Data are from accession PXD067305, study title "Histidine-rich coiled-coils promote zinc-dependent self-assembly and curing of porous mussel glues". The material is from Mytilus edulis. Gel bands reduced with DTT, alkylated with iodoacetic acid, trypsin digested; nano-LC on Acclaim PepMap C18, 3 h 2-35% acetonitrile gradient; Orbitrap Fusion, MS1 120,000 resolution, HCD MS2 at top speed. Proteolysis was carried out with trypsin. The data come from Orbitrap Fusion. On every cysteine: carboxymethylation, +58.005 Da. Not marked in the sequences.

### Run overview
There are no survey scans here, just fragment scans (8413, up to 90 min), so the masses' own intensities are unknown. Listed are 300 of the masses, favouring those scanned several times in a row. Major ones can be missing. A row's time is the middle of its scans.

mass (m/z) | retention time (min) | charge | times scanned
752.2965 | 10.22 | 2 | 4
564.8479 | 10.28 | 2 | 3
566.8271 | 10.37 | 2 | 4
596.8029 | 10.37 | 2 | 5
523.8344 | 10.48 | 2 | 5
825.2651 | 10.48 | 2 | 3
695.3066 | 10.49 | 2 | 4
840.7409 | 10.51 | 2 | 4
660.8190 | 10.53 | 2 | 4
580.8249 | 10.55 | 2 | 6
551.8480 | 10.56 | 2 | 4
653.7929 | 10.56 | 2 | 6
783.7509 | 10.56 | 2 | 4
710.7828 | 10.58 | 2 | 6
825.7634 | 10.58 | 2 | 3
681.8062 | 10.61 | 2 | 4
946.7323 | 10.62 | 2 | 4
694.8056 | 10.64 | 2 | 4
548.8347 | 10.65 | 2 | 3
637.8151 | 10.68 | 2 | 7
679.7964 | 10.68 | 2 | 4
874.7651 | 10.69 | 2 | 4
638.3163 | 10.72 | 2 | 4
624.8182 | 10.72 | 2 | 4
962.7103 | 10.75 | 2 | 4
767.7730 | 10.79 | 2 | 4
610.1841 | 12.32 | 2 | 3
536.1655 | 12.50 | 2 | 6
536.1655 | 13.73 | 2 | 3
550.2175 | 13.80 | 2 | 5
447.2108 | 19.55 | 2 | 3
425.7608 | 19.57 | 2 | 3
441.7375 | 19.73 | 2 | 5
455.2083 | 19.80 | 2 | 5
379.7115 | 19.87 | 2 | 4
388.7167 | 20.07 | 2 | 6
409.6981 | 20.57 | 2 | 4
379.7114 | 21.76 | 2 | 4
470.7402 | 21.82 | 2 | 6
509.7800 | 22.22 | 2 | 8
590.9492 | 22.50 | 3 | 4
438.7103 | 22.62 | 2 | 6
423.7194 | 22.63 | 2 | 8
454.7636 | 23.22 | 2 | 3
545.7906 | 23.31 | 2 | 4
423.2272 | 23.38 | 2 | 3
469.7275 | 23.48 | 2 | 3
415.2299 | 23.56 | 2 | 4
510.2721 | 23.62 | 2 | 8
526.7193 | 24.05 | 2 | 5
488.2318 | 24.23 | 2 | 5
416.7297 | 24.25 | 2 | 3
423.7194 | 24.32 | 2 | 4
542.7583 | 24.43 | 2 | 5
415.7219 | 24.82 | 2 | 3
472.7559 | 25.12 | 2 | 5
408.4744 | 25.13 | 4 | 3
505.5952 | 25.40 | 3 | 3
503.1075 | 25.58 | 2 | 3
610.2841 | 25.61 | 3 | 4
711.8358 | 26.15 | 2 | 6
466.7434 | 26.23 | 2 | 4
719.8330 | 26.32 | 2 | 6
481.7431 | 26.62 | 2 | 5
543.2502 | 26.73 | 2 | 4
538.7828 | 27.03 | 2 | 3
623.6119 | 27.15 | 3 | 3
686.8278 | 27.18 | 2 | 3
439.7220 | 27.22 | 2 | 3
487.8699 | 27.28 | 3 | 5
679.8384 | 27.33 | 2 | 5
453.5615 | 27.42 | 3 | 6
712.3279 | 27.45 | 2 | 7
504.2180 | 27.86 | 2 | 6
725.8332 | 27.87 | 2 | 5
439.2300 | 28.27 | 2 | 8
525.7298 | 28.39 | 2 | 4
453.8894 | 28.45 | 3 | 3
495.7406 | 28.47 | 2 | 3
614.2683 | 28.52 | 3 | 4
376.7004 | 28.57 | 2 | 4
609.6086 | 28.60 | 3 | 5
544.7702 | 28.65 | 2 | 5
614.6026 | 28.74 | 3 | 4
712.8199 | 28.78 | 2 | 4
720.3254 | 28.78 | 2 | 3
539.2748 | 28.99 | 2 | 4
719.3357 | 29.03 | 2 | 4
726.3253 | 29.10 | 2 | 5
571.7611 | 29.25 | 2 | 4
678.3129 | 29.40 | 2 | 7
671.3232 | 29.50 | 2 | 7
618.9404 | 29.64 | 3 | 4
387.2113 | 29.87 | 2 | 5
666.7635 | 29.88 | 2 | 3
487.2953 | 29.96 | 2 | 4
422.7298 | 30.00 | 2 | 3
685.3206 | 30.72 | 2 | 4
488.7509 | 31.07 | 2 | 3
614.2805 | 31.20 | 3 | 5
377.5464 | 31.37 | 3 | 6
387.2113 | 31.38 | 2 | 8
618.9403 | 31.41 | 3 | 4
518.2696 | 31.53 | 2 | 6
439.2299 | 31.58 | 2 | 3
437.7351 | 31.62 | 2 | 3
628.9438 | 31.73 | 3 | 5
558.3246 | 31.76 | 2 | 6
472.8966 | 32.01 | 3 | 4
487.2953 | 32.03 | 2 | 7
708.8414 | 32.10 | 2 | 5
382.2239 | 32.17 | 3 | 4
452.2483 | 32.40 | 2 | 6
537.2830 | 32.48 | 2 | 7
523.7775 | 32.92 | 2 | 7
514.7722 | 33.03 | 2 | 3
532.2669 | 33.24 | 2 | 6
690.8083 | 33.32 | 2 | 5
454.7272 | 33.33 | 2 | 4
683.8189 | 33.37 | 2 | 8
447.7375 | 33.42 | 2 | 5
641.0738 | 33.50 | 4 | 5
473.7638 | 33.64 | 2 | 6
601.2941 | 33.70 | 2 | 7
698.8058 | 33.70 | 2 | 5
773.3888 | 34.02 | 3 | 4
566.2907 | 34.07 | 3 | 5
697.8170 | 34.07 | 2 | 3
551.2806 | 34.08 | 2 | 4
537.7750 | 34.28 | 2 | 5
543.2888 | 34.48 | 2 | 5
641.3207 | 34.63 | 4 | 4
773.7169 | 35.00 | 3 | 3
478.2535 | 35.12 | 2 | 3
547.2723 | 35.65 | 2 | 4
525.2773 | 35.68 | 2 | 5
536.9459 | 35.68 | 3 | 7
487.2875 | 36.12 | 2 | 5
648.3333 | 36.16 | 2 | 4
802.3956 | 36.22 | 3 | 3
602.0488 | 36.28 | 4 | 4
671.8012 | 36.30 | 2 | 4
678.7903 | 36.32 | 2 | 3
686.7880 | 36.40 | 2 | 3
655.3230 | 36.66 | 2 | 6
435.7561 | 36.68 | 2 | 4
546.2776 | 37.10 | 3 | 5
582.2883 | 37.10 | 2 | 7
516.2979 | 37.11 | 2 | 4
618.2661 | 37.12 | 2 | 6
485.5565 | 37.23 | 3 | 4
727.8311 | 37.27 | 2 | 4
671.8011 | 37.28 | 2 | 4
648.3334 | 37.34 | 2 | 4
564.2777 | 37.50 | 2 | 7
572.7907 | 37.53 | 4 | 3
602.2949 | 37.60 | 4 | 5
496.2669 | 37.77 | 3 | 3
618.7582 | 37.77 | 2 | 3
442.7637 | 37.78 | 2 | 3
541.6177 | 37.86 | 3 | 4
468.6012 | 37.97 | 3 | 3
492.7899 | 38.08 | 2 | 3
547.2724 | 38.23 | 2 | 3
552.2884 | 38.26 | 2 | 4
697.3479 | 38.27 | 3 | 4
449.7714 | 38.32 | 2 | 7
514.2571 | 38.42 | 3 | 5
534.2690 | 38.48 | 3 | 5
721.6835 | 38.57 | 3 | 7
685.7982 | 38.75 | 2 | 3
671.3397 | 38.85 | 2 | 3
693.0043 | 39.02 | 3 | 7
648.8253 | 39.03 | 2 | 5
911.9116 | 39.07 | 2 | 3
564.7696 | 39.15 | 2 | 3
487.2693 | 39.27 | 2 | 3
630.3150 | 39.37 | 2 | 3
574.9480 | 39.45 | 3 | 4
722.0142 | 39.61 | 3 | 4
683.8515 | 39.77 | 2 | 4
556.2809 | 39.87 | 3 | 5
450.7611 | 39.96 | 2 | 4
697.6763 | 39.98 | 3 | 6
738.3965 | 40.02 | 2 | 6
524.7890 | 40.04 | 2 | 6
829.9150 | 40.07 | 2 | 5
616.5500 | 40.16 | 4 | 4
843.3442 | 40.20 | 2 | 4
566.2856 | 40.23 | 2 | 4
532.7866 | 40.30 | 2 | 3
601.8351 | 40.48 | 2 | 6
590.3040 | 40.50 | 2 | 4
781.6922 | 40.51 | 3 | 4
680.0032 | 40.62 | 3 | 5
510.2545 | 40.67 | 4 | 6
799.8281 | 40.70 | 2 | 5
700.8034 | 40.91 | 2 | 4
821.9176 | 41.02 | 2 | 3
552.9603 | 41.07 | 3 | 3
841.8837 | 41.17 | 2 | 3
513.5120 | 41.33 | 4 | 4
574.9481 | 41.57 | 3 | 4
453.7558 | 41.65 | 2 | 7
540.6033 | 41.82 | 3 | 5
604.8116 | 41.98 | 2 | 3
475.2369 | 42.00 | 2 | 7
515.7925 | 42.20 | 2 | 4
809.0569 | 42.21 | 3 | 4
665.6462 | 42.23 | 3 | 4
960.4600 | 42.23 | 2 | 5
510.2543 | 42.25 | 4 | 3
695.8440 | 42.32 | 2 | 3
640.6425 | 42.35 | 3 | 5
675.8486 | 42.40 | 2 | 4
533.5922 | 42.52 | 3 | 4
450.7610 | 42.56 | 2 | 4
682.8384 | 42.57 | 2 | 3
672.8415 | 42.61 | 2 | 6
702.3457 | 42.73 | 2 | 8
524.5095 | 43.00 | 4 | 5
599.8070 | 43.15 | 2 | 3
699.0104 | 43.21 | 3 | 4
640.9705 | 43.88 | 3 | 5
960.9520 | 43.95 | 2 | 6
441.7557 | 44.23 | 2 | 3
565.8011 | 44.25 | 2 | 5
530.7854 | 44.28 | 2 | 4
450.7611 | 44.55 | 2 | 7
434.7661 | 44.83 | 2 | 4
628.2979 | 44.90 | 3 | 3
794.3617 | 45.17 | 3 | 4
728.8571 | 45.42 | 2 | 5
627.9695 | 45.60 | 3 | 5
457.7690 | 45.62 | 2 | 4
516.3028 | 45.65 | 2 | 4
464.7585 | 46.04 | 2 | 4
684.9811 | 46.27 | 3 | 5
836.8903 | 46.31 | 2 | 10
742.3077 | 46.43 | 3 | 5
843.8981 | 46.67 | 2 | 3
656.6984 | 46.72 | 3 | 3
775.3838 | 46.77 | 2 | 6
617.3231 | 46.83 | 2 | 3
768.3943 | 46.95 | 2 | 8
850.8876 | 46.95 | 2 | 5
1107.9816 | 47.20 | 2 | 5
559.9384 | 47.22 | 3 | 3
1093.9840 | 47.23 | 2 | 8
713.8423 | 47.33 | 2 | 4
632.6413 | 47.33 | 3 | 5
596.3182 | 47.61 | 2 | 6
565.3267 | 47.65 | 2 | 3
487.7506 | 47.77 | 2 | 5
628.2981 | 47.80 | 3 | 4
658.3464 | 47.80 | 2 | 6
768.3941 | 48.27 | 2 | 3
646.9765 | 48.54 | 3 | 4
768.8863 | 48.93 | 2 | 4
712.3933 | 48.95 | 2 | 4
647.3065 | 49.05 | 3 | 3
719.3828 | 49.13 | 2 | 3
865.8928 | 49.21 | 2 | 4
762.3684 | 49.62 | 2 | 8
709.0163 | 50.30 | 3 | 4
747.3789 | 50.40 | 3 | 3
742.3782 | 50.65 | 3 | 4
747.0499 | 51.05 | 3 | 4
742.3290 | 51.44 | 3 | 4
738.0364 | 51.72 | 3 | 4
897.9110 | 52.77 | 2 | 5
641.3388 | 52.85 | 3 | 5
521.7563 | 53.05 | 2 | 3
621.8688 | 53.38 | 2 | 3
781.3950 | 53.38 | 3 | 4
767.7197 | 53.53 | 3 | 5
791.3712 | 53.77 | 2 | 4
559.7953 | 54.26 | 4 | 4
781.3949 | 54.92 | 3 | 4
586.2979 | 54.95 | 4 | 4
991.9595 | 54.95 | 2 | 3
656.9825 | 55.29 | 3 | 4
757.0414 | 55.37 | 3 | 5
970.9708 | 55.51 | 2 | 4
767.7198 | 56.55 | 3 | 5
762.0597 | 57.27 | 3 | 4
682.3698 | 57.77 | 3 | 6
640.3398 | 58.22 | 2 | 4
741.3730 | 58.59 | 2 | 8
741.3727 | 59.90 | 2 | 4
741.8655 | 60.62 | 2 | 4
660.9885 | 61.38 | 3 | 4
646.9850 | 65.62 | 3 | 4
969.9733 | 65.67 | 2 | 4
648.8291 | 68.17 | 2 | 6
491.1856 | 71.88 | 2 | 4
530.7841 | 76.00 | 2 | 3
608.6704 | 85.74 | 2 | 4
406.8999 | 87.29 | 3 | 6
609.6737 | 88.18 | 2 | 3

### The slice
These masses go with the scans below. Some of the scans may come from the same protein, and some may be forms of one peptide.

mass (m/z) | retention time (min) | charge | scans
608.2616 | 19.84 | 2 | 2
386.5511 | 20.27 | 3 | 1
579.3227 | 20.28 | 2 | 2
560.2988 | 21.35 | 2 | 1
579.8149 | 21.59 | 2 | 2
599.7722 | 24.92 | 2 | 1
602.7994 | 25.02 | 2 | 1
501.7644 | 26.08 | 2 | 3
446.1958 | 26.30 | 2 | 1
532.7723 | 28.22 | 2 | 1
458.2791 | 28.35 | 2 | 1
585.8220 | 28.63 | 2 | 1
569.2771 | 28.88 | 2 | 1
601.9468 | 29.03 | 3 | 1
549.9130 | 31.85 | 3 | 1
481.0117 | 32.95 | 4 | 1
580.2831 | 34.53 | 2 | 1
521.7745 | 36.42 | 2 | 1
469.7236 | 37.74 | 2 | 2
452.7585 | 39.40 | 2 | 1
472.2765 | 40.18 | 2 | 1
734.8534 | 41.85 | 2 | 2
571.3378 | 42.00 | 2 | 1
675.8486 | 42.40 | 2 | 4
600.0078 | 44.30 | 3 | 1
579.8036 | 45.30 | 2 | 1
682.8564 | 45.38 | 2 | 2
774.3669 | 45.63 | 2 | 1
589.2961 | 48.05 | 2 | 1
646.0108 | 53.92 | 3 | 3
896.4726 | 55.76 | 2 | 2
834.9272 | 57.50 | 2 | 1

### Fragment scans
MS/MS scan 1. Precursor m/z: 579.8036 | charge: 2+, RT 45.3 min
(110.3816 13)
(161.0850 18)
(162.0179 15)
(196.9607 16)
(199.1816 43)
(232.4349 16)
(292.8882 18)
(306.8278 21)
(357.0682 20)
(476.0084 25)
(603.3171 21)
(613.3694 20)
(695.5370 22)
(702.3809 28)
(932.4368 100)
Possible sequences:
1) LLDDVEGIER - good, 90%
Interpreted peaks: 199.1816 -> a2; 603.3171 -> y5; 702.3809 -> y6; 932.4368 -> y8

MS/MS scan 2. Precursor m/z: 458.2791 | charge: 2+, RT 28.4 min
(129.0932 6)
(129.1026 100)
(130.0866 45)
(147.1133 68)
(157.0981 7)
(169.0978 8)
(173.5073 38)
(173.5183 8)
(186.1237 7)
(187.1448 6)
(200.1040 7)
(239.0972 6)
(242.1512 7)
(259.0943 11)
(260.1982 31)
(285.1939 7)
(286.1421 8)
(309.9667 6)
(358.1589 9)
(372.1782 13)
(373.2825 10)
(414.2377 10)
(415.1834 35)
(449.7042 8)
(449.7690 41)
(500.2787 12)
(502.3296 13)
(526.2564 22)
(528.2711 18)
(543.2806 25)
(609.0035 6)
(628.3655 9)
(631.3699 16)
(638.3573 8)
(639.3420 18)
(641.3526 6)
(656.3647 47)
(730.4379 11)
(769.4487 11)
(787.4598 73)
Possible sequences:
1) KGVEEIIK - firm, 99%
Interpreted peaks: 129.1026 -> y1-H2O; 130.0866 -> y1-NH3; 147.1133 -> y1; 157.0981 -> GV internal; 169.0978 -> b2-NH3; 186.1237 -> b2; 259.0943 -> EE internal; 260.1982 -> y2; 285.1939 -> b3; 286.1421 -> GVE internal; 372.1782 -> EEI internal; 373.2825 -> y3; 414.2377 -> b4; 415.1834 -> GVEE internal; 449.7690 -> prec-NH3^2; 502.3296 -> y4; 526.2564 -> b5-NH3; 543.2806 -> b5; 628.3655 -> a6; 631.3699 -> y5; 638.3573 -> b6-H2O; 639.3420 -> b6-NH3; 656.3647 -> b6; 730.4379 -> y6; 769.4487 -> b7; 787.4598 -> y7

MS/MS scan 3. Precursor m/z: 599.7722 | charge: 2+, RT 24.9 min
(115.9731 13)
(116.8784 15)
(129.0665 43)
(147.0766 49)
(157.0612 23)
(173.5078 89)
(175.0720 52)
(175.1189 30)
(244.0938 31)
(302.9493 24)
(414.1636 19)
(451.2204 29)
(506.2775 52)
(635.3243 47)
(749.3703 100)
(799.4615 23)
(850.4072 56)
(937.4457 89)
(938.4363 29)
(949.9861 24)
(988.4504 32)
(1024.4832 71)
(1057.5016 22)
Possible sequences:
1) SSSSTNEMTVR - firm, 99%
Interpreted peaks: 147.0766 -> a2; 157.0612 -> b2-H2O; 175.0720 -> b2; 175.1189 -> y1; 244.0938 -> b3-H2O; 506.2775 -> y4; 635.3243 -> y5; 749.3703 -> y6; 850.4072 -> y7; 937.4457 -> y8; 1024.4832 -> y9

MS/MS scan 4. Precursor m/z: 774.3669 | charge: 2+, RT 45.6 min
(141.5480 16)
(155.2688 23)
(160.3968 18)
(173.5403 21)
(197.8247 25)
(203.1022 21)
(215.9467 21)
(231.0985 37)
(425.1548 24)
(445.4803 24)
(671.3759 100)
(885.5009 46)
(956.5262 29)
Possible sequences:
1) TEEACATLPGELAGK - good, 90%
Interpreted peaks: 203.1022 -> a2; 231.0985 -> b2; 671.3759 -> y7; 885.5009 -> y9; 956.5262 -> y10

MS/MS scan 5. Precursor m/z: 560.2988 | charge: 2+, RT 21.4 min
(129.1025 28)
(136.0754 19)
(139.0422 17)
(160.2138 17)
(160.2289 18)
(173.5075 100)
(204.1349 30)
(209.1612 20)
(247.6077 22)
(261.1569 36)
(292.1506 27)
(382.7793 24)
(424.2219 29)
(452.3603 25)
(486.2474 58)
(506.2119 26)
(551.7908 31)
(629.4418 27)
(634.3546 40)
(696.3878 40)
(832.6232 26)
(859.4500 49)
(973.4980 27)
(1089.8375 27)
Possible sequences:
1) RSNQPLYGGK - good, 95%
Interpreted peaks: 129.1025 -> y1-H2O; 136.0754 -> immonium Y; 204.1349 -> y2; 261.1569 -> y3; 292.1506 -> b5^2; 424.2219 -> y4; 486.2474 -> b4; 551.7908 -> prec-NH3^2; 634.3546 -> y6; 696.3878 -> b6; 859.4500 -> b7; 973.4980 -> b9

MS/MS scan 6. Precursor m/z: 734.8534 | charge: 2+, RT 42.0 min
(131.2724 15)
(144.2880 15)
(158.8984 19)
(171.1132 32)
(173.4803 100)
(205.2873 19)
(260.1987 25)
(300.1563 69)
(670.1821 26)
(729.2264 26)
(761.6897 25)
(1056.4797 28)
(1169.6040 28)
Possible sequences:
1) LGELYQQM(+15.99)DDLK - fair, 80%
Interpreted peaks: 171.1132 -> b2; 260.1987 -> y2; 300.1563 -> b3; 1056.4797 -> y8

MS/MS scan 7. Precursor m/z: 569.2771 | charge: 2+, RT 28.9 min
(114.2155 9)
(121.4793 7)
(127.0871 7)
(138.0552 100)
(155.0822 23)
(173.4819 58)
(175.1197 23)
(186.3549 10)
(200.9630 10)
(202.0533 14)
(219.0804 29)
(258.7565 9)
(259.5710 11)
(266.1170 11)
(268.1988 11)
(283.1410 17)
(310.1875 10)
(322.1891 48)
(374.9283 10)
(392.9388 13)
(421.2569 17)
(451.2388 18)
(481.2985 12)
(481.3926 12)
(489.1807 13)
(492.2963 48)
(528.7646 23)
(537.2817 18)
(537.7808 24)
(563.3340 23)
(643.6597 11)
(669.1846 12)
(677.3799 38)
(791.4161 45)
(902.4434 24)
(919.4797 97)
Possible sequences:
1) AM(+15.99)QNNAAVFR - firm, 99%
Interpreted peaks: 155.0822 -> b2-CH4SO; 175.1197 -> y1; 219.0804 -> b2; 283.1410 -> b3-CH4SO; 322.1891 -> y2; 421.2569 -> y3; 492.2963 -> y4; 537.2817 -> prec-CH4SO^2; 563.3340 -> y5; 677.3799 -> y6; 791.4161 -> y7; 902.4434 -> y8-NH3; 919.4797 -> y8

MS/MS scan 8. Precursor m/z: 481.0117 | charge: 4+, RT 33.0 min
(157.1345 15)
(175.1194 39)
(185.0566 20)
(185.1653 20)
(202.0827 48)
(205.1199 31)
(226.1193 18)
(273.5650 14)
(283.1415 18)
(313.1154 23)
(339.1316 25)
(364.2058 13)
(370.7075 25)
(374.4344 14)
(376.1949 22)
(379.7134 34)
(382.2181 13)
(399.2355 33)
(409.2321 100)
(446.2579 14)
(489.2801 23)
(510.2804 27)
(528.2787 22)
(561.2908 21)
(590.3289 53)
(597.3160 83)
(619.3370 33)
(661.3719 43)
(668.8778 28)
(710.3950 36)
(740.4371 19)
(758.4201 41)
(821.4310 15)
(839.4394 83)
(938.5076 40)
Possible sequences:
1) SNQAALVGNKVEISTPHR - firm, 99%
Interpreted peaks: 175.1194 -> y1; 185.0566 -> b2-NH3; 202.0827 -> b2; 205.1199 -> y3^2; 313.1154 -> b3-NH3; 399.2355 -> VGNK internal; 409.2321 -> y3; 510.2804 -> y4; 597.3160 -> y5; 619.3370 -> y11^2; 668.8778 -> y12^2; 710.3950 -> y6; 821.4310 -> y7-H2O; 839.4394 -> y7; 938.5076 -> y8

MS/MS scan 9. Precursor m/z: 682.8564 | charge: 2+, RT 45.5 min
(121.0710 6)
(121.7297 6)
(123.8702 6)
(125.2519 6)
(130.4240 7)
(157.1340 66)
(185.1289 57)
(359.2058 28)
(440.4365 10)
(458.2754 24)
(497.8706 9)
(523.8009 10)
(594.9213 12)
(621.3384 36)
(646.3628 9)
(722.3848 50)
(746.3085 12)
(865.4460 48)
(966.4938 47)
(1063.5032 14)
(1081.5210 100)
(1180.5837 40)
Possible sequences:
1) ALVDTE(+14.02)TYVSPR - good, 90%
Interpreted peaks: 157.1340 -> a2; 185.1289 -> b2; 359.2058 -> y3; 458.2754 -> y4; 621.3384 -> y5; 722.3848 -> y6; 865.4460 -> y7; 966.4938 -> y8; 1063.5032 -> y9-H2O; 1081.5210 -> y9; 1180.5837 -> y10

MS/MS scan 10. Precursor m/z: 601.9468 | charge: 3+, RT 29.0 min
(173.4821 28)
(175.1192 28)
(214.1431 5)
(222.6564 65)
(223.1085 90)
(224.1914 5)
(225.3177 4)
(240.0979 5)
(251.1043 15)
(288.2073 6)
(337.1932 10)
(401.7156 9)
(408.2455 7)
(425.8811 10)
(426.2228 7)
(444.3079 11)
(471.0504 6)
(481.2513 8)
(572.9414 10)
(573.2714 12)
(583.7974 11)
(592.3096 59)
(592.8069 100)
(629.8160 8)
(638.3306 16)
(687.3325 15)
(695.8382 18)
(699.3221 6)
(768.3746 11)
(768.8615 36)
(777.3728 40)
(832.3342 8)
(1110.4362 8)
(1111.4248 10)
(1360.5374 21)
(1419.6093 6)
Possible sequences:
1) SYYDTSREENDIRR - firm, 98%
Interpreted peaks: 175.1192 -> y1; 214.1431 -> y3-NH3^2; 222.6564 -> y3^2; 223.1085 -> a2; 251.1043 -> b2; 337.1932 -> y5^2; 401.7156 -> y6^2; 444.3079 -> y3; 572.9414 -> y13^3; 573.2714 -> y13^3+i; 629.8160 -> y10-NH3^2; 638.3306 -> y10^2; 687.3325 -> y11-NH3^2; 695.8382 -> y11^2; 768.3746 -> y12-H2O^2; 768.8615 -> y12-NH3^2; 777.3728 -> y12^2; 1360.5374 -> b11

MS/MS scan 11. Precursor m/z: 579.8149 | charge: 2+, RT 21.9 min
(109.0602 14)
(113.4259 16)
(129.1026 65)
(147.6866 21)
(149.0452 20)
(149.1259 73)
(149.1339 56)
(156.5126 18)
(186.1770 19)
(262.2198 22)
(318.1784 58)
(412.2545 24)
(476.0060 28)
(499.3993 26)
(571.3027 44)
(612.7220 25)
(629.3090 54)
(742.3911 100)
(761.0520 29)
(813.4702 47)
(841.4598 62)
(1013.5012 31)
Possible sequences:
1) RSN(+0.98)QAALVGNK - tentative, 40%
2) RSNQ(+0.98)AALVGNK - speculative, 25%
These differ only in where the modification sits.
Interpreted peaks (first sequence): 129.1026 -> y1-H2O; 318.1784 -> y3; 571.3027 -> prec-NH3^2; 629.3090 -> b6; 742.3911 -> b7; 841.4598 -> b8

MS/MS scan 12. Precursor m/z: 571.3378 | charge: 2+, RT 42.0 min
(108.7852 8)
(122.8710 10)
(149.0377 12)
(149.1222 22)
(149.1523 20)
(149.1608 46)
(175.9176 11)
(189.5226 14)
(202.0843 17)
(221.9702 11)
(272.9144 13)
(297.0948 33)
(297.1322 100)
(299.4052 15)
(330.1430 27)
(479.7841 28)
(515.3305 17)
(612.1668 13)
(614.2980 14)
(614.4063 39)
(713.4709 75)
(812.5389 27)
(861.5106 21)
Possible sequences:
1) SNQVVVILNR - firm, 99%
Interpreted peaks: 202.0843 -> b2; 330.1430 -> b3; 515.3305 -> y4; 614.4063 -> y5; 713.4709 -> y6; 812.5389 -> y7

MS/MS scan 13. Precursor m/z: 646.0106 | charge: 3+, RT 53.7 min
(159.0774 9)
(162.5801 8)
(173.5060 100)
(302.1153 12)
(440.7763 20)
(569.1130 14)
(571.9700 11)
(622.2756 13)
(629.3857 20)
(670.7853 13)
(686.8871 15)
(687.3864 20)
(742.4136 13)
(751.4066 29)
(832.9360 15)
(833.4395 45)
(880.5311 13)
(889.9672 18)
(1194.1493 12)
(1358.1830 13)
Possible sequences:
1) SALYEDTYIPE(+14.02)VIRPR - speculative, 30%
Interpreted peaks: 159.0774 -> b2; 440.7763 -> y7^2; 686.8871 -> y11^2; 687.3864 -> y11^2+i; 751.4066 -> y12^2; 832.9360 -> b14^2; 880.5311 -> y7

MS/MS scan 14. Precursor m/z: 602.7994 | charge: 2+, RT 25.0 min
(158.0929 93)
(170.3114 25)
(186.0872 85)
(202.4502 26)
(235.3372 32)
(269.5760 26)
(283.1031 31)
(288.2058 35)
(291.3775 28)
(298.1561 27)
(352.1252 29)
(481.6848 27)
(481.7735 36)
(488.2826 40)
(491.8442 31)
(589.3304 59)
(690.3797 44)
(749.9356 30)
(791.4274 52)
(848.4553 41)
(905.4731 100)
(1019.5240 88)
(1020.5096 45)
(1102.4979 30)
Possible sequences:
1) NANGGTTTAELR - firm, 99%
Interpreted peaks: 158.0929 -> a2; 186.0872 -> b2; 283.1031 -> b3-NH3; 288.2058 -> y2; 488.2826 -> y4; 589.3304 -> y5; 690.3797 -> y6; 791.4274 -> y7; 848.4553 -> y8; 905.4731 -> y9; 1019.5240 -> y10

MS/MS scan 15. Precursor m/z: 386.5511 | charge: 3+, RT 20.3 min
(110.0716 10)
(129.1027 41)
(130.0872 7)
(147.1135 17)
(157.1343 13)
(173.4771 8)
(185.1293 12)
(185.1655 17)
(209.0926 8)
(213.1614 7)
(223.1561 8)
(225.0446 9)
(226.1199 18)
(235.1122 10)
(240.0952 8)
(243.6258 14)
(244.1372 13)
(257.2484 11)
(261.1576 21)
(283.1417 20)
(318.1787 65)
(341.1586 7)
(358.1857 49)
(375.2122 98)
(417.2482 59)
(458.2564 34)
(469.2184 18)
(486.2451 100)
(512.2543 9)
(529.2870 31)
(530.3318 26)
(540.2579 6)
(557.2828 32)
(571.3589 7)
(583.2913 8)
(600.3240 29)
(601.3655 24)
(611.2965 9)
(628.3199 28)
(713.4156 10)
Possible sequences:
1) RSNQAALVGNK - firm, 99%
Interpreted peaks: 129.1027 -> y1-H2O; 130.0872 -> y1-NH3; 147.1135 -> y1; 157.1343 -> AL-CO internal; 185.1293 -> AL internal; 185.1655 -> LV-CO internal; 213.1614 -> LV internal; 235.1122 -> b4-NH3^2; 243.6258 -> b4^2; 261.1576 -> y2; 318.1787 -> y3; 341.1586 -> b3-NH3; 358.1857 -> b3; 417.2482 -> y4; 469.2184 -> b4-NH3; 486.2451 -> b4; 529.2870 -> a5; 530.3318 -> y5; 540.2579 -> b5-NH3; 557.2828 -> b5; 600.3240 -> a6; 601.3655 -> y6; 611.2965 -> b6-NH3; 628.3199 -> b6

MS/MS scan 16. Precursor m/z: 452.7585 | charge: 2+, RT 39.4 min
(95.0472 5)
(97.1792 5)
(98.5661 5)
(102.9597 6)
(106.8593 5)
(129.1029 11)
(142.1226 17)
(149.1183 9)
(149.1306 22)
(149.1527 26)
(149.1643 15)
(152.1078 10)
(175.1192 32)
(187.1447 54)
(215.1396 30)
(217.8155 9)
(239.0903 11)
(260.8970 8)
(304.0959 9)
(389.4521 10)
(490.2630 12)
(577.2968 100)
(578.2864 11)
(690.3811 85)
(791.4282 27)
Possible sequences:
1) LTISSLDR - good, 90%
Interpreted peaks: 175.1192 -> y1; 187.1447 -> a2; 215.1396 -> b2; 490.2630 -> y4; 577.2968 -> y5; 690.3811 -> y6; 791.4282 -> y7

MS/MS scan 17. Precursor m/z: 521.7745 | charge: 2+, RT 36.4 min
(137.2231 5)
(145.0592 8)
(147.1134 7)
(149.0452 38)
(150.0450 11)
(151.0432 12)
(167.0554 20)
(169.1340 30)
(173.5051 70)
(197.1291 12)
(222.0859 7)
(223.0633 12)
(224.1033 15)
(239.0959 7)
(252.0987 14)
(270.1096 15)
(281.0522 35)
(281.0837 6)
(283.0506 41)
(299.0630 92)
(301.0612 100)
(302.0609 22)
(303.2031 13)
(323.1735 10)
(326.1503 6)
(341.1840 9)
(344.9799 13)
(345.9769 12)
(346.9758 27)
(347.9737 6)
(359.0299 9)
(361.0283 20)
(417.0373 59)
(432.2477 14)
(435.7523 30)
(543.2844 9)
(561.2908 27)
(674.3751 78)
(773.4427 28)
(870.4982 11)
Possible sequences:
1) DGPVLEEGVK - firm, 99%
Interpreted peaks: 145.0592 -> a2; 147.1134 -> y1; 252.0987 -> b3-H2O; 270.1096 -> b3; 303.2031 -> y3; 432.2477 -> y4; 435.7523 -> y8^2; 543.2844 -> y5-H2O; 561.2908 -> y5; 674.3751 -> y6; 773.4427 -> y7; 870.4982 -> y8

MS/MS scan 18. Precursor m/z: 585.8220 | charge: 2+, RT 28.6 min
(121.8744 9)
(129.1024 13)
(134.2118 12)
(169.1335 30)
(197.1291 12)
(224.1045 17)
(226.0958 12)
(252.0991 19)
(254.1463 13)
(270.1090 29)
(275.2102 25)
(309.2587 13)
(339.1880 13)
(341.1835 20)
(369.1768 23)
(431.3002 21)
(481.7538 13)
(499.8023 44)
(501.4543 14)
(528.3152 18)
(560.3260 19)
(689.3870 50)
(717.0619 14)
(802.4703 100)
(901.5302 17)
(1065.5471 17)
Relative to scan 17, the neutral mass is about 128.10 Da heavier. Shared peaks include that scan's b3. Moved by the same mass: that scan's y1 to 275.2102 (y2 here), y3 to 431.3002 (y4 here), y5 to 689.3870 (y6 here), y6 to 802.4703 (y7 here), y7 to 901.5302 (y8 here).
Possible sequences:
1) DGPVLEEGVKK - firm, 99%
Interpreted peaks: 129.1024 -> y1-H2O; 169.1335 -> PV-CO internal; 197.1291 -> PV internal; 252.0991 -> b3-H2O; 270.1090 -> b3; 275.2102 -> y2; 341.1835 -> a4; 369.1768 -> b4; 431.3002 -> y4; 499.8023 -> y9^2; 528.3152 -> y10^2; 689.3870 -> y6; 802.4703 -> y7; 901.5302 -> y8

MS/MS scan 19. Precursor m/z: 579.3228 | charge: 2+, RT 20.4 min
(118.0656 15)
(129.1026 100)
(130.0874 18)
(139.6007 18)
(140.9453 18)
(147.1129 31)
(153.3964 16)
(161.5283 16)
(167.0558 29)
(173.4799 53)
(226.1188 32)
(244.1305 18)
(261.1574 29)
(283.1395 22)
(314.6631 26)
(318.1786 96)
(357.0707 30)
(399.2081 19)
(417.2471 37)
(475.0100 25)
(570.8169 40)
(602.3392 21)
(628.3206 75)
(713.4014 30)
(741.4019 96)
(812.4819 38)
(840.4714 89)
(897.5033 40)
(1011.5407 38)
The same neutral mass as scan 15, in a different charge state and at about the same time. Shared peaks include that scan's b6, y1, y2, y3 and y4.
Possible sequences:
1) RSNQAALVGNK - firm, 99%
Interpreted peaks: 129.1026 -> y1-H2O; 130.0874 -> y1-NH3; 147.1129 -> y1; 244.1305 -> y2-NH3; 261.1574 -> y2; 314.6631 -> b6^2; 318.1786 -> y3; 417.2471 -> y4; 570.8169 -> prec-NH3^2; 628.3206 -> b6; 741.4019 -> b7; 812.4819 -> a8; 840.4714 -> b8; 897.5033 -> b9; 1011.5407 -> b10

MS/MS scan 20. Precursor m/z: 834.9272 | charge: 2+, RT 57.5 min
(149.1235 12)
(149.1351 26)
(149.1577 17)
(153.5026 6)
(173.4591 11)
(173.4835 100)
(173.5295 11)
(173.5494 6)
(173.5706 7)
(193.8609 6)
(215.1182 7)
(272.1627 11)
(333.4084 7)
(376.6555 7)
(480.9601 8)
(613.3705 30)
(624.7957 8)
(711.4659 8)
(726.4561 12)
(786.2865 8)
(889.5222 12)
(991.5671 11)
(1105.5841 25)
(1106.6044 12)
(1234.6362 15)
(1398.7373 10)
Possible sequences:
1) SALYEDTYIPEVIR - good, 90%
Interpreted peaks: 272.1627 -> b3; 613.3705 -> y5; 726.4561 -> y6; 889.5222 -> y7; 1105.5841 -> y9; 1234.6362 -> y10

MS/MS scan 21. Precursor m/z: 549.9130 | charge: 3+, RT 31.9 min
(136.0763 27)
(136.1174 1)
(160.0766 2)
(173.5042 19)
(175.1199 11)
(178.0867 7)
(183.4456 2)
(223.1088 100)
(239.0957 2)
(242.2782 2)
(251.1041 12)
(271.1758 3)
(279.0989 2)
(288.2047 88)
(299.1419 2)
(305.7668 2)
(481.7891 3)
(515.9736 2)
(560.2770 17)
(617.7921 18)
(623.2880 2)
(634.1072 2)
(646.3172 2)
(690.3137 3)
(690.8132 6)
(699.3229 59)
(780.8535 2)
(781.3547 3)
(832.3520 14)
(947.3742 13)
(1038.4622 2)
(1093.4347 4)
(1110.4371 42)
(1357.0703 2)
Compared with scan 10, this peptide measures about 156.10 Da lighter. Shared peaks include scan 10's b2 and y1. Moved by the same mass, divided by the ion's charge: scan 10's y3 to 288.2047 (y2 here), y10^2 to 560.2770 (y9^2 here), y11^2 to 617.7921 (y10^2 here), y12^2 to 699.3229 (y11^2 here).
Possible sequences:
1) SYYDTSREENDIR - firm, 99%
Interpreted peaks: 136.0763 -> immonium Y; 175.1199 -> y1; 223.1088 -> a2; 251.1041 -> b2; 271.1758 -> y2-NH3; 279.0989 -> YD internal; 288.2047 -> y2; 560.2770 -> y9^2; 617.7921 -> y10^2; 646.3172 -> y5; 690.3137 -> y11-H2O^2; 690.8132 -> y11-NH3^2; 699.3229 -> y11^2; 780.8535 -> y12^2; 781.3547 -> y12^2+i

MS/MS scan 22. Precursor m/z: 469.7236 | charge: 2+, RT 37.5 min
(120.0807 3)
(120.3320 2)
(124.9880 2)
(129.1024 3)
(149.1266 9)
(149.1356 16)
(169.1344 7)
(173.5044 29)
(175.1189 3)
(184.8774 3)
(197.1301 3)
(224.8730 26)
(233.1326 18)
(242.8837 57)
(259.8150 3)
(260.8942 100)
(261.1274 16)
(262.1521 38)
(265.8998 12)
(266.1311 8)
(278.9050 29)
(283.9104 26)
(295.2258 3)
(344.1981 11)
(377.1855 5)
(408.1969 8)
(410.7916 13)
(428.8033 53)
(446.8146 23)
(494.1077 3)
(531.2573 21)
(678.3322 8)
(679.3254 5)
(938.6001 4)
Possible sequences:
1) M(+15.99)LFPGN(+0.98)SR - firm, 99%
Interpreted peaks: 120.0807 -> immonium F; 175.1189 -> y1; 197.1301 -> b2-CH4SO; 233.1326 -> a2; 261.1274 -> b2; 262.1521 -> y2; 266.1311 -> y5^2; 344.1981 -> b3-CH4SO; 377.1855 -> y3; 408.1969 -> b3; 531.2573 -> y5; 678.3322 -> y6

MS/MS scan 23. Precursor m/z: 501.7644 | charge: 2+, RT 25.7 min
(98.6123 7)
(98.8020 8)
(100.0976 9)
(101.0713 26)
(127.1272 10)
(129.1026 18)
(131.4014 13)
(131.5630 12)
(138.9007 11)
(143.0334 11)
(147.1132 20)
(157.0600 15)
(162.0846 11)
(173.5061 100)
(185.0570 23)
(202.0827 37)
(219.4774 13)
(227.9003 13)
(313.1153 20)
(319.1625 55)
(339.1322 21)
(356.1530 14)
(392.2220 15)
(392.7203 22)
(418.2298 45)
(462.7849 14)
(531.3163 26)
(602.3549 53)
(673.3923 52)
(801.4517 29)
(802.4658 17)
Possible sequences:
1) SNQAALVGN(+0.98)K - firm, 98%
Interpreted peaks: 101.0713 -> immonium Q; 129.1026 -> y1-H2O; 147.1132 -> y1; 185.0570 -> b2-NH3; 202.0827 -> b2; 313.1153 -> b3-NH3; 319.1625 -> y3; 392.7203 -> y8-NH3^2; 418.2298 -> y4; 531.3163 -> y5; 602.3549 -> y6; 673.3923 -> y7; 801.4517 -> y8

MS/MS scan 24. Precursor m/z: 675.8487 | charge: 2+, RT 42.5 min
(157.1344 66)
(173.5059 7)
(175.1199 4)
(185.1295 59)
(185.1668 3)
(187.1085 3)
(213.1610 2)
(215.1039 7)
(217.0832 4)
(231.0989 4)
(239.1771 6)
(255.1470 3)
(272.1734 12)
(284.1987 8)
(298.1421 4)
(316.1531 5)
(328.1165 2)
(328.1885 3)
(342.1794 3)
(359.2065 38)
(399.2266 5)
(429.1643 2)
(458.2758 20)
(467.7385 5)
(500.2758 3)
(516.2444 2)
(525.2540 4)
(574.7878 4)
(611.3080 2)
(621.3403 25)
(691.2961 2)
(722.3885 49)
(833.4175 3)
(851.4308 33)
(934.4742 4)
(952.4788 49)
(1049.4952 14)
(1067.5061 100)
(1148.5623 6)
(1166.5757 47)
Against scan 9, the neutral mass is about 14.02 Da lighter. The peaks in common include that scan's b2, y3, y4, y5 and y6. Moved by the same mass: scan 9's y7 to 851.4308, y8 to 952.4788, y9 to 1067.5061, y10 to 1166.5757.
Possible sequences:
1) ALVDTETYVSPR - firm, 99%
Interpreted peaks: 157.1344 -> a2; 175.1199 -> y1; 185.1295 -> b2; 185.1668 -> LV-CO internal; 187.1085 -> VS internal; 213.1610 -> LV internal; 215.1039 -> VD internal; 217.0832 -> DT internal; 231.0989 -> TE internal; 255.1470 -> y2-NH3; 272.1734 -> y2; 284.1987 -> b3; 298.1421 -> VDT-H2O internal; 316.1531 -> VDT internal; 328.1885 -> LVD internal; 342.1794 -> y3-NH3; 359.2065 -> y3; 399.2266 -> b4; 458.2758 -> y4; 467.7385 -> y8-H2O^2; 500.2758 -> b5; 525.2540 -> y9-H2O^2; 574.7878 -> y10-H2O^2; 611.3080 -> b6-H2O; 621.3403 -> y5; 722.3885 -> y6; 833.4175 -> y7-H2O; 851.4308 -> y7; 934.4742 -> y8-H2O; 952.4788 -> y8; 1049.4952 -> y9-H2O; 1067.5061 -> y9; 1148.5623 -> y10-H2O; 1166.5757 -> y10

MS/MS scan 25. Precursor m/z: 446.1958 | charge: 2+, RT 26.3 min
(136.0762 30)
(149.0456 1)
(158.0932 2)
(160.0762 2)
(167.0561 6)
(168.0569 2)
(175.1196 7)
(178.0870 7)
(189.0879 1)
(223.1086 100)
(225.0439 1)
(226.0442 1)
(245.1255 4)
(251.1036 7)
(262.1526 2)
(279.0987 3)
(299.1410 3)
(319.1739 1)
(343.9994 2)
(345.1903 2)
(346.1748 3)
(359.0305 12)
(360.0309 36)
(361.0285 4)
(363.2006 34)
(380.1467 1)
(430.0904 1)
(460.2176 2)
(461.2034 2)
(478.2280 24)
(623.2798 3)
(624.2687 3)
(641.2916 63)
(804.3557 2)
Possible sequences:
1) SYYDTSR - firm, 99%
Interpreted peaks: 136.0762 -> immonium Y; 158.0932 -> y1-NH3; 175.1196 -> y1; 189.0879 -> TS internal; 223.1086 -> a2; 245.1255 -> y2-NH3; 251.1036 -> b2; 262.1526 -> y2; 279.0987 -> YD internal; 345.1903 -> y3-H2O; 346.1748 -> y3-NH3; 363.2006 -> y3; 380.1467 -> YDT internal; 460.2176 -> y4-H2O; 461.2034 -> y4-NH3; 478.2280 -> y4; 623.2798 -> y5-H2O; 624.2687 -> y5-NH3; 641.2916 -> y5; 804.3557 -> y6

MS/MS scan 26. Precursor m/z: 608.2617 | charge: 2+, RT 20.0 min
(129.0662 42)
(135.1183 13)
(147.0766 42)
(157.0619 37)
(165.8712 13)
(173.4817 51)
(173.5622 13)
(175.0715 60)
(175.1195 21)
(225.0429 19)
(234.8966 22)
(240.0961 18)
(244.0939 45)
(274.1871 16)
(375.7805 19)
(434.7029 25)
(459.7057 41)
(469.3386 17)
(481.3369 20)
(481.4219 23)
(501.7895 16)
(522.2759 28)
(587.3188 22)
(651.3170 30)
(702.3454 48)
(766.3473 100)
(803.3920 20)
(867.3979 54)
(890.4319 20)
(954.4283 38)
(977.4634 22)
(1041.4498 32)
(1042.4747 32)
Relative to scan 3, the neutral mass is about 16.98 Da heavier. Recurring here: scan 3's b2 and y1. Shifted by that mass: scan 3's y6 to 766.3473, y7 to 867.3979, y8 to 954.4283, y9 to 1041.4498.
Possible sequences:
1) SSSSTN(+0.98)EM(+15.99)TVR - firm, 99%
Interpreted peaks: 147.0766 -> a2; 157.0619 -> b2-H2O; 175.0715 -> b2; 175.1195 -> y1; 244.0939 -> b3-H2O; 274.1871 -> y2; 522.2759 -> y4; 587.3188 -> y5-CH4SO; 651.3170 -> y5; 702.3454 -> y6-CH4SO; 766.3473 -> y6; 803.3920 -> y7-CH4SO; 867.3979 -> y7; 890.4319 -> y8-CH4SO; 954.4283 -> y8; 977.4634 -> y9-CH4SO; 1041.4498 -> y9

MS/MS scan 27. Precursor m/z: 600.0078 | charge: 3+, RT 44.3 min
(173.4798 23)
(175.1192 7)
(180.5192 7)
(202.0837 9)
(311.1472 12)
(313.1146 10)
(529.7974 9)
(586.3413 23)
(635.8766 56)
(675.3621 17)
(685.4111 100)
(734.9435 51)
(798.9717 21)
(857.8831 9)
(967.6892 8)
Possible sequences:
1) SNQVVVILNRPAFQGR - firm, 99%
Interpreted peaks: 175.1192 -> y1; 202.0837 -> b2; 313.1146 -> b3-NH3; 529.7974 -> y9^2; 586.3413 -> y10^2; 635.8766 -> y11^2; 675.3621 -> y6; 685.4111 -> y12^2; 734.9435 -> y13^2; 798.9717 -> y14^2

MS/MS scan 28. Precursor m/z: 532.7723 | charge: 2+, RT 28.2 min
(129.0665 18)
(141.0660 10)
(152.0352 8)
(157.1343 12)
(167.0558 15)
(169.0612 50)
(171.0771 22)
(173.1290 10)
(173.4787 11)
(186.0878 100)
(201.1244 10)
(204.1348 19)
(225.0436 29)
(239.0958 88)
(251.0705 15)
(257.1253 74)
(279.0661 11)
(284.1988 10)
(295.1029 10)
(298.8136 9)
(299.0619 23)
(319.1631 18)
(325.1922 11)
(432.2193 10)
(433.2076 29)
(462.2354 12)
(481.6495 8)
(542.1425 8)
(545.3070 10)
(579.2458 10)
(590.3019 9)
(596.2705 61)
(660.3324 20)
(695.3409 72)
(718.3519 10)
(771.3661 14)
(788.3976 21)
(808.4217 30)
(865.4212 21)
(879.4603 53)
Possible sequences:
1) GQAIVYNDGK - firm, 99%
Interpreted peaks: 169.0612 -> b2-NH3; 186.0878 -> b2; 204.1348 -> y2; 257.1253 -> b3; 284.1988 -> AIV internal; 319.1631 -> y3; 433.2076 -> y4; 579.2458 -> y5-NH3; 596.2705 -> y5; 695.3409 -> y6; 808.4217 -> y7; 879.4603 -> y8

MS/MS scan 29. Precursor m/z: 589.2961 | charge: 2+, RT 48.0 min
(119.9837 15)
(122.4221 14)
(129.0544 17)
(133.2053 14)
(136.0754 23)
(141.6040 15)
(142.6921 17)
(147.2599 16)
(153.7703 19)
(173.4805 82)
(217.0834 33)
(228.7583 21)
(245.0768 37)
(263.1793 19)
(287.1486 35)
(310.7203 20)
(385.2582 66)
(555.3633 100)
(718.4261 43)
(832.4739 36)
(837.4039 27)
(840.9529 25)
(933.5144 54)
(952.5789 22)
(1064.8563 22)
Possible sequences:
1) DETNYGLPLR - firm, 99%
Interpreted peaks: 136.0754 -> immonium Y; 217.0834 -> a2; 245.0768 -> b2; 385.2582 -> y3; 555.3633 -> y5; 718.4261 -> y6; 832.4739 -> y7; 933.5144 -> y8

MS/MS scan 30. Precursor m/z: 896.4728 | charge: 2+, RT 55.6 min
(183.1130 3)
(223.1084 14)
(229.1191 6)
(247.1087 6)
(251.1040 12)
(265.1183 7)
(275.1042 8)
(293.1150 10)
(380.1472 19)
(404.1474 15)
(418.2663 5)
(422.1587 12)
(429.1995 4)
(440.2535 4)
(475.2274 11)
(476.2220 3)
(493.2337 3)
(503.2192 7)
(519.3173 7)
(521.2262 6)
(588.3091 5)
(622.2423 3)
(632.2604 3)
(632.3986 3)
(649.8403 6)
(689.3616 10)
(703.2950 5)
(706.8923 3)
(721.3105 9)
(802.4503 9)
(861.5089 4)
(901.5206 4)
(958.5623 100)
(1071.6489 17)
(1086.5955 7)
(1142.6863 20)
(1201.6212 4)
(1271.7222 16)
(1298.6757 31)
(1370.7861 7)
Possible sequences:
1) EYEVEAIPTQITTGLK - firm, 99%
Interpreted peaks: 229.1191 -> EV internal; 265.1183 -> a2; 275.1042 -> b2-H2O; 293.1150 -> b2; 404.1474 -> b3-H2O; 418.2663 -> y4; 422.1587 -> b3; 429.1995 -> EVEA internal; 440.2535 -> IPTQ internal; 493.2337 -> a4; 503.2192 -> b4-H2O; 519.3173 -> y5; 521.2262 -> b4; 632.2604 -> b5-H2O; 632.3986 -> y6; 703.2950 -> b6-H2O; 721.3105 -> b6; 861.5089 -> y8; 958.5623 -> y9; 1071.6489 -> y10; 1142.6863 -> y11; 1271.7222 -> y12; 1370.7861 -> y13

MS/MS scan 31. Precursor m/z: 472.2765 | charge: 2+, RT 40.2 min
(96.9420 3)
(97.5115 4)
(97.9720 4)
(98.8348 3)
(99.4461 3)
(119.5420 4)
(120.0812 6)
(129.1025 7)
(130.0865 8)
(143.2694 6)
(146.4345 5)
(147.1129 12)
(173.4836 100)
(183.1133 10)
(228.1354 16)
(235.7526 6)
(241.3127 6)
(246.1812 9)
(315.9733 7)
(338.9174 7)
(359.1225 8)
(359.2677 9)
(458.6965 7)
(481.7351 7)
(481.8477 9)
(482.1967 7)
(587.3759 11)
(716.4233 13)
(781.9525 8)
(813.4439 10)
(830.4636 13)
Possible sequences:
1) LNEDILVK - firm, 99%
Interpreted peaks: 129.1025 -> y1-H2O; 130.0865 -> y1-NH3; 147.1129 -> y1; 228.1354 -> b2; 246.1812 -> y2; 359.1225 -> NED internal; 359.2677 -> y3; 587.3759 -> y5; 716.4233 -> y6; 813.4439 -> y7-NH3; 830.4636 -> y7

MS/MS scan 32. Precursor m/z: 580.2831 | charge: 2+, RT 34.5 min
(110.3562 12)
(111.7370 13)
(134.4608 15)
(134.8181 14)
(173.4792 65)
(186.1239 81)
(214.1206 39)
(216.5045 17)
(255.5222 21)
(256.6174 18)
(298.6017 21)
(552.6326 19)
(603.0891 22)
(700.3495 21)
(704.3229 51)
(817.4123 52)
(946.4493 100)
Possible sequences:
1) NVELEGDVER - good, 90%
Interpreted peaks: 186.1239 -> a2; 214.1206 -> b2; 704.3229 -> y6; 817.4123 -> y7; 946.4493 -> y8

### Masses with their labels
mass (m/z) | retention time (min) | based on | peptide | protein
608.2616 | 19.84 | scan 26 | SSSSTN(+0.98)EM(+15.99)TVR | Uncharacterized protein (A0A8S3QCA1)
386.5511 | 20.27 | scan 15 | RSNQAALVGNK | a variant or close relative of Uncharacterized protein (A0A8S3QCA1)
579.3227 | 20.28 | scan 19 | RSNQAALVGNK | a variant or close relative of Uncharacterized protein (A0A8S3QCA1)
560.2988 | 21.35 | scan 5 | RSNQPLYGGK | a variant or close relative of Uncharacterized protein (A0A8S3QCA1)
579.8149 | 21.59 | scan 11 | RSN(+0.98)QAALVGNK (only a guess) | a variant or close relative of Uncharacterized protein (A0A8S3QCA1), if the peptide is right
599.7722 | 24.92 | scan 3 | SSSSTNEMTVR | Uncharacterized protein (A0A8S3QCA1)
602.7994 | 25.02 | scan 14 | NANGGTTTAELR | Succinate dehydrogenase [ubiquinone] flavoprotein subunit, mitochondrial (A0A8S3TEG9)
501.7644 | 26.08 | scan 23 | SNQAALVGN(+0.98)K | a variant or close relative of Uncharacterized protein (A0A8S3QCA1)
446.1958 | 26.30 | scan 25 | SYYDTSR | Uncharacterized protein (A0A8S3QCA1)
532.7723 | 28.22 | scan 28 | GQAIVYNDGK | Succinate dehydrogenase [ubiquinone] flavoprotein subunit, mitochondrial (A0A8S3TEG9)
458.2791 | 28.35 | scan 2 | KGVEEIIK | E2.7.3.3 (A0A8S3R8F7)
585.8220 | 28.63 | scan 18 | DGPVLEEGVKK | Succinate dehydrogenase [ubiquinone] flavoprotein subunit, mitochondrial (A0A8S3TEG9)
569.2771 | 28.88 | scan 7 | AM(+15.99)QNNAAVFR | Succinate dehydrogenase [ubiquinone] flavoprotein subunit, mitochondrial (A0A8S3TEG9)
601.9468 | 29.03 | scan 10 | SYYDTSREENDIRR | Uncharacterized protein (A0A8S3QCA1)
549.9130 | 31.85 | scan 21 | SYYDTSREENDIR | Uncharacterized protein (A0A8S3QCA1)
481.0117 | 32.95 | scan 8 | SNQAALVGNKVEISTPHR | a variant or close relative of Uncharacterized protein (A0A8S3QCA1)
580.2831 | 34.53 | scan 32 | NVELEGDVER | CEP135 (A0A8S3TPX9)
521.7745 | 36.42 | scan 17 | DGPVLEEGVK | Succinate dehydrogenase [ubiquinone] flavoprotein subunit, mitochondrial (A0A8S3TEG9)
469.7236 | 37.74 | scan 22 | M(+15.99)LFPGN(+0.98)SR | Uncharacterized protein (A0A8S3QCA1)
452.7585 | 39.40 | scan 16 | LTISSLDR | CEP135 (A0A8S3TPX9)
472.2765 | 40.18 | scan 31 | LNEDILVK | CEP135 (A0A8S3TPX9)
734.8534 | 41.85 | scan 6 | LGELYQQM(+15.99)DDLK (uncertain) | Succinate dehydrogenase [ubiquinone] flavoprotein subunit, mitochondrial (A0A8S3TEG9), if the peptide is right
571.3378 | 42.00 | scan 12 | SNQVVVILNR | Uncharacterized protein (A0A8S3QCA1)
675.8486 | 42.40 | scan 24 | ALVDTETYVSPR | a variant or close relative of Uncharacterized protein (A0A8S3QCA1)
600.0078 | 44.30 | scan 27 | SNQVVVILNRPAFQGR | Uncharacterized protein (A0A8S3QCA1)
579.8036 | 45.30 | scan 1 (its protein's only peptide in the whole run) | LLDDVEGIER | Titin (A0A8S3Q461) (rests on one peptide)
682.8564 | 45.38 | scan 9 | ALVDTE(+14.02)TYVSPR | a variant or close relative of Uncharacterized protein (A0A8S3QCA1)
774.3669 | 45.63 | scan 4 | TEEACATLPGELAGK | E2.7.3.3 (A0A8S3R8F7)
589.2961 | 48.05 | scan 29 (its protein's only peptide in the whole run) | DETNYGLPLR | Small ribosomal subunit protein RACK1 (A0A8S3QRJ7) (rests on one peptide)
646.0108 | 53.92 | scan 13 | SALYEDTYIPE(+14.02)VIRPR (only a guess) | Uncharacterized protein (A0A8S3QCA1), if the peptide is right
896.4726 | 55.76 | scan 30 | EYEVEAIPTQITTGLK | Uncharacterized protein (A0A8S3QCA1)
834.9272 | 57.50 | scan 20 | SALYEDTYIPEVIR | Uncharacterized protein (A0A8S3QCA1)

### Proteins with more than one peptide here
- Scans 2 and 4: 2 peptides of E2.7.3.3 (MEDL_17600, A0A8S3R8F7). These scans cover residues 149-163 and 340-347 of its 352 residues.
- Scans 3, 5, 8, 9, 10, 12, 15, 19, 20, 21, 22, 23, 24, 25, 26, 27 and 30: 14 peptides of Uncharacterized protein (MEDL_7520, A0A8S3QCA1) or of its close relatives. Scans 11 and 13 may belong here too.
- Scans 7, 14, 17, 18 and 28: 5 peptides of Succinate dehydrogenase [ubiquinone] flavoprotein subunit, mitochondrial (MEDL_41764, A0A8S3TEG9). These scans cover residues 422-431, 504-515 and 521-541 of its 681 residues. Scan 6 may belong here too.
- Scans 16, 31 and 32: 3 peptides of CEP135 (MEDL_45129, A0A8S3TPX9). These scans cover residues 59-66, 85-92 and 418-427 of its 536 residues.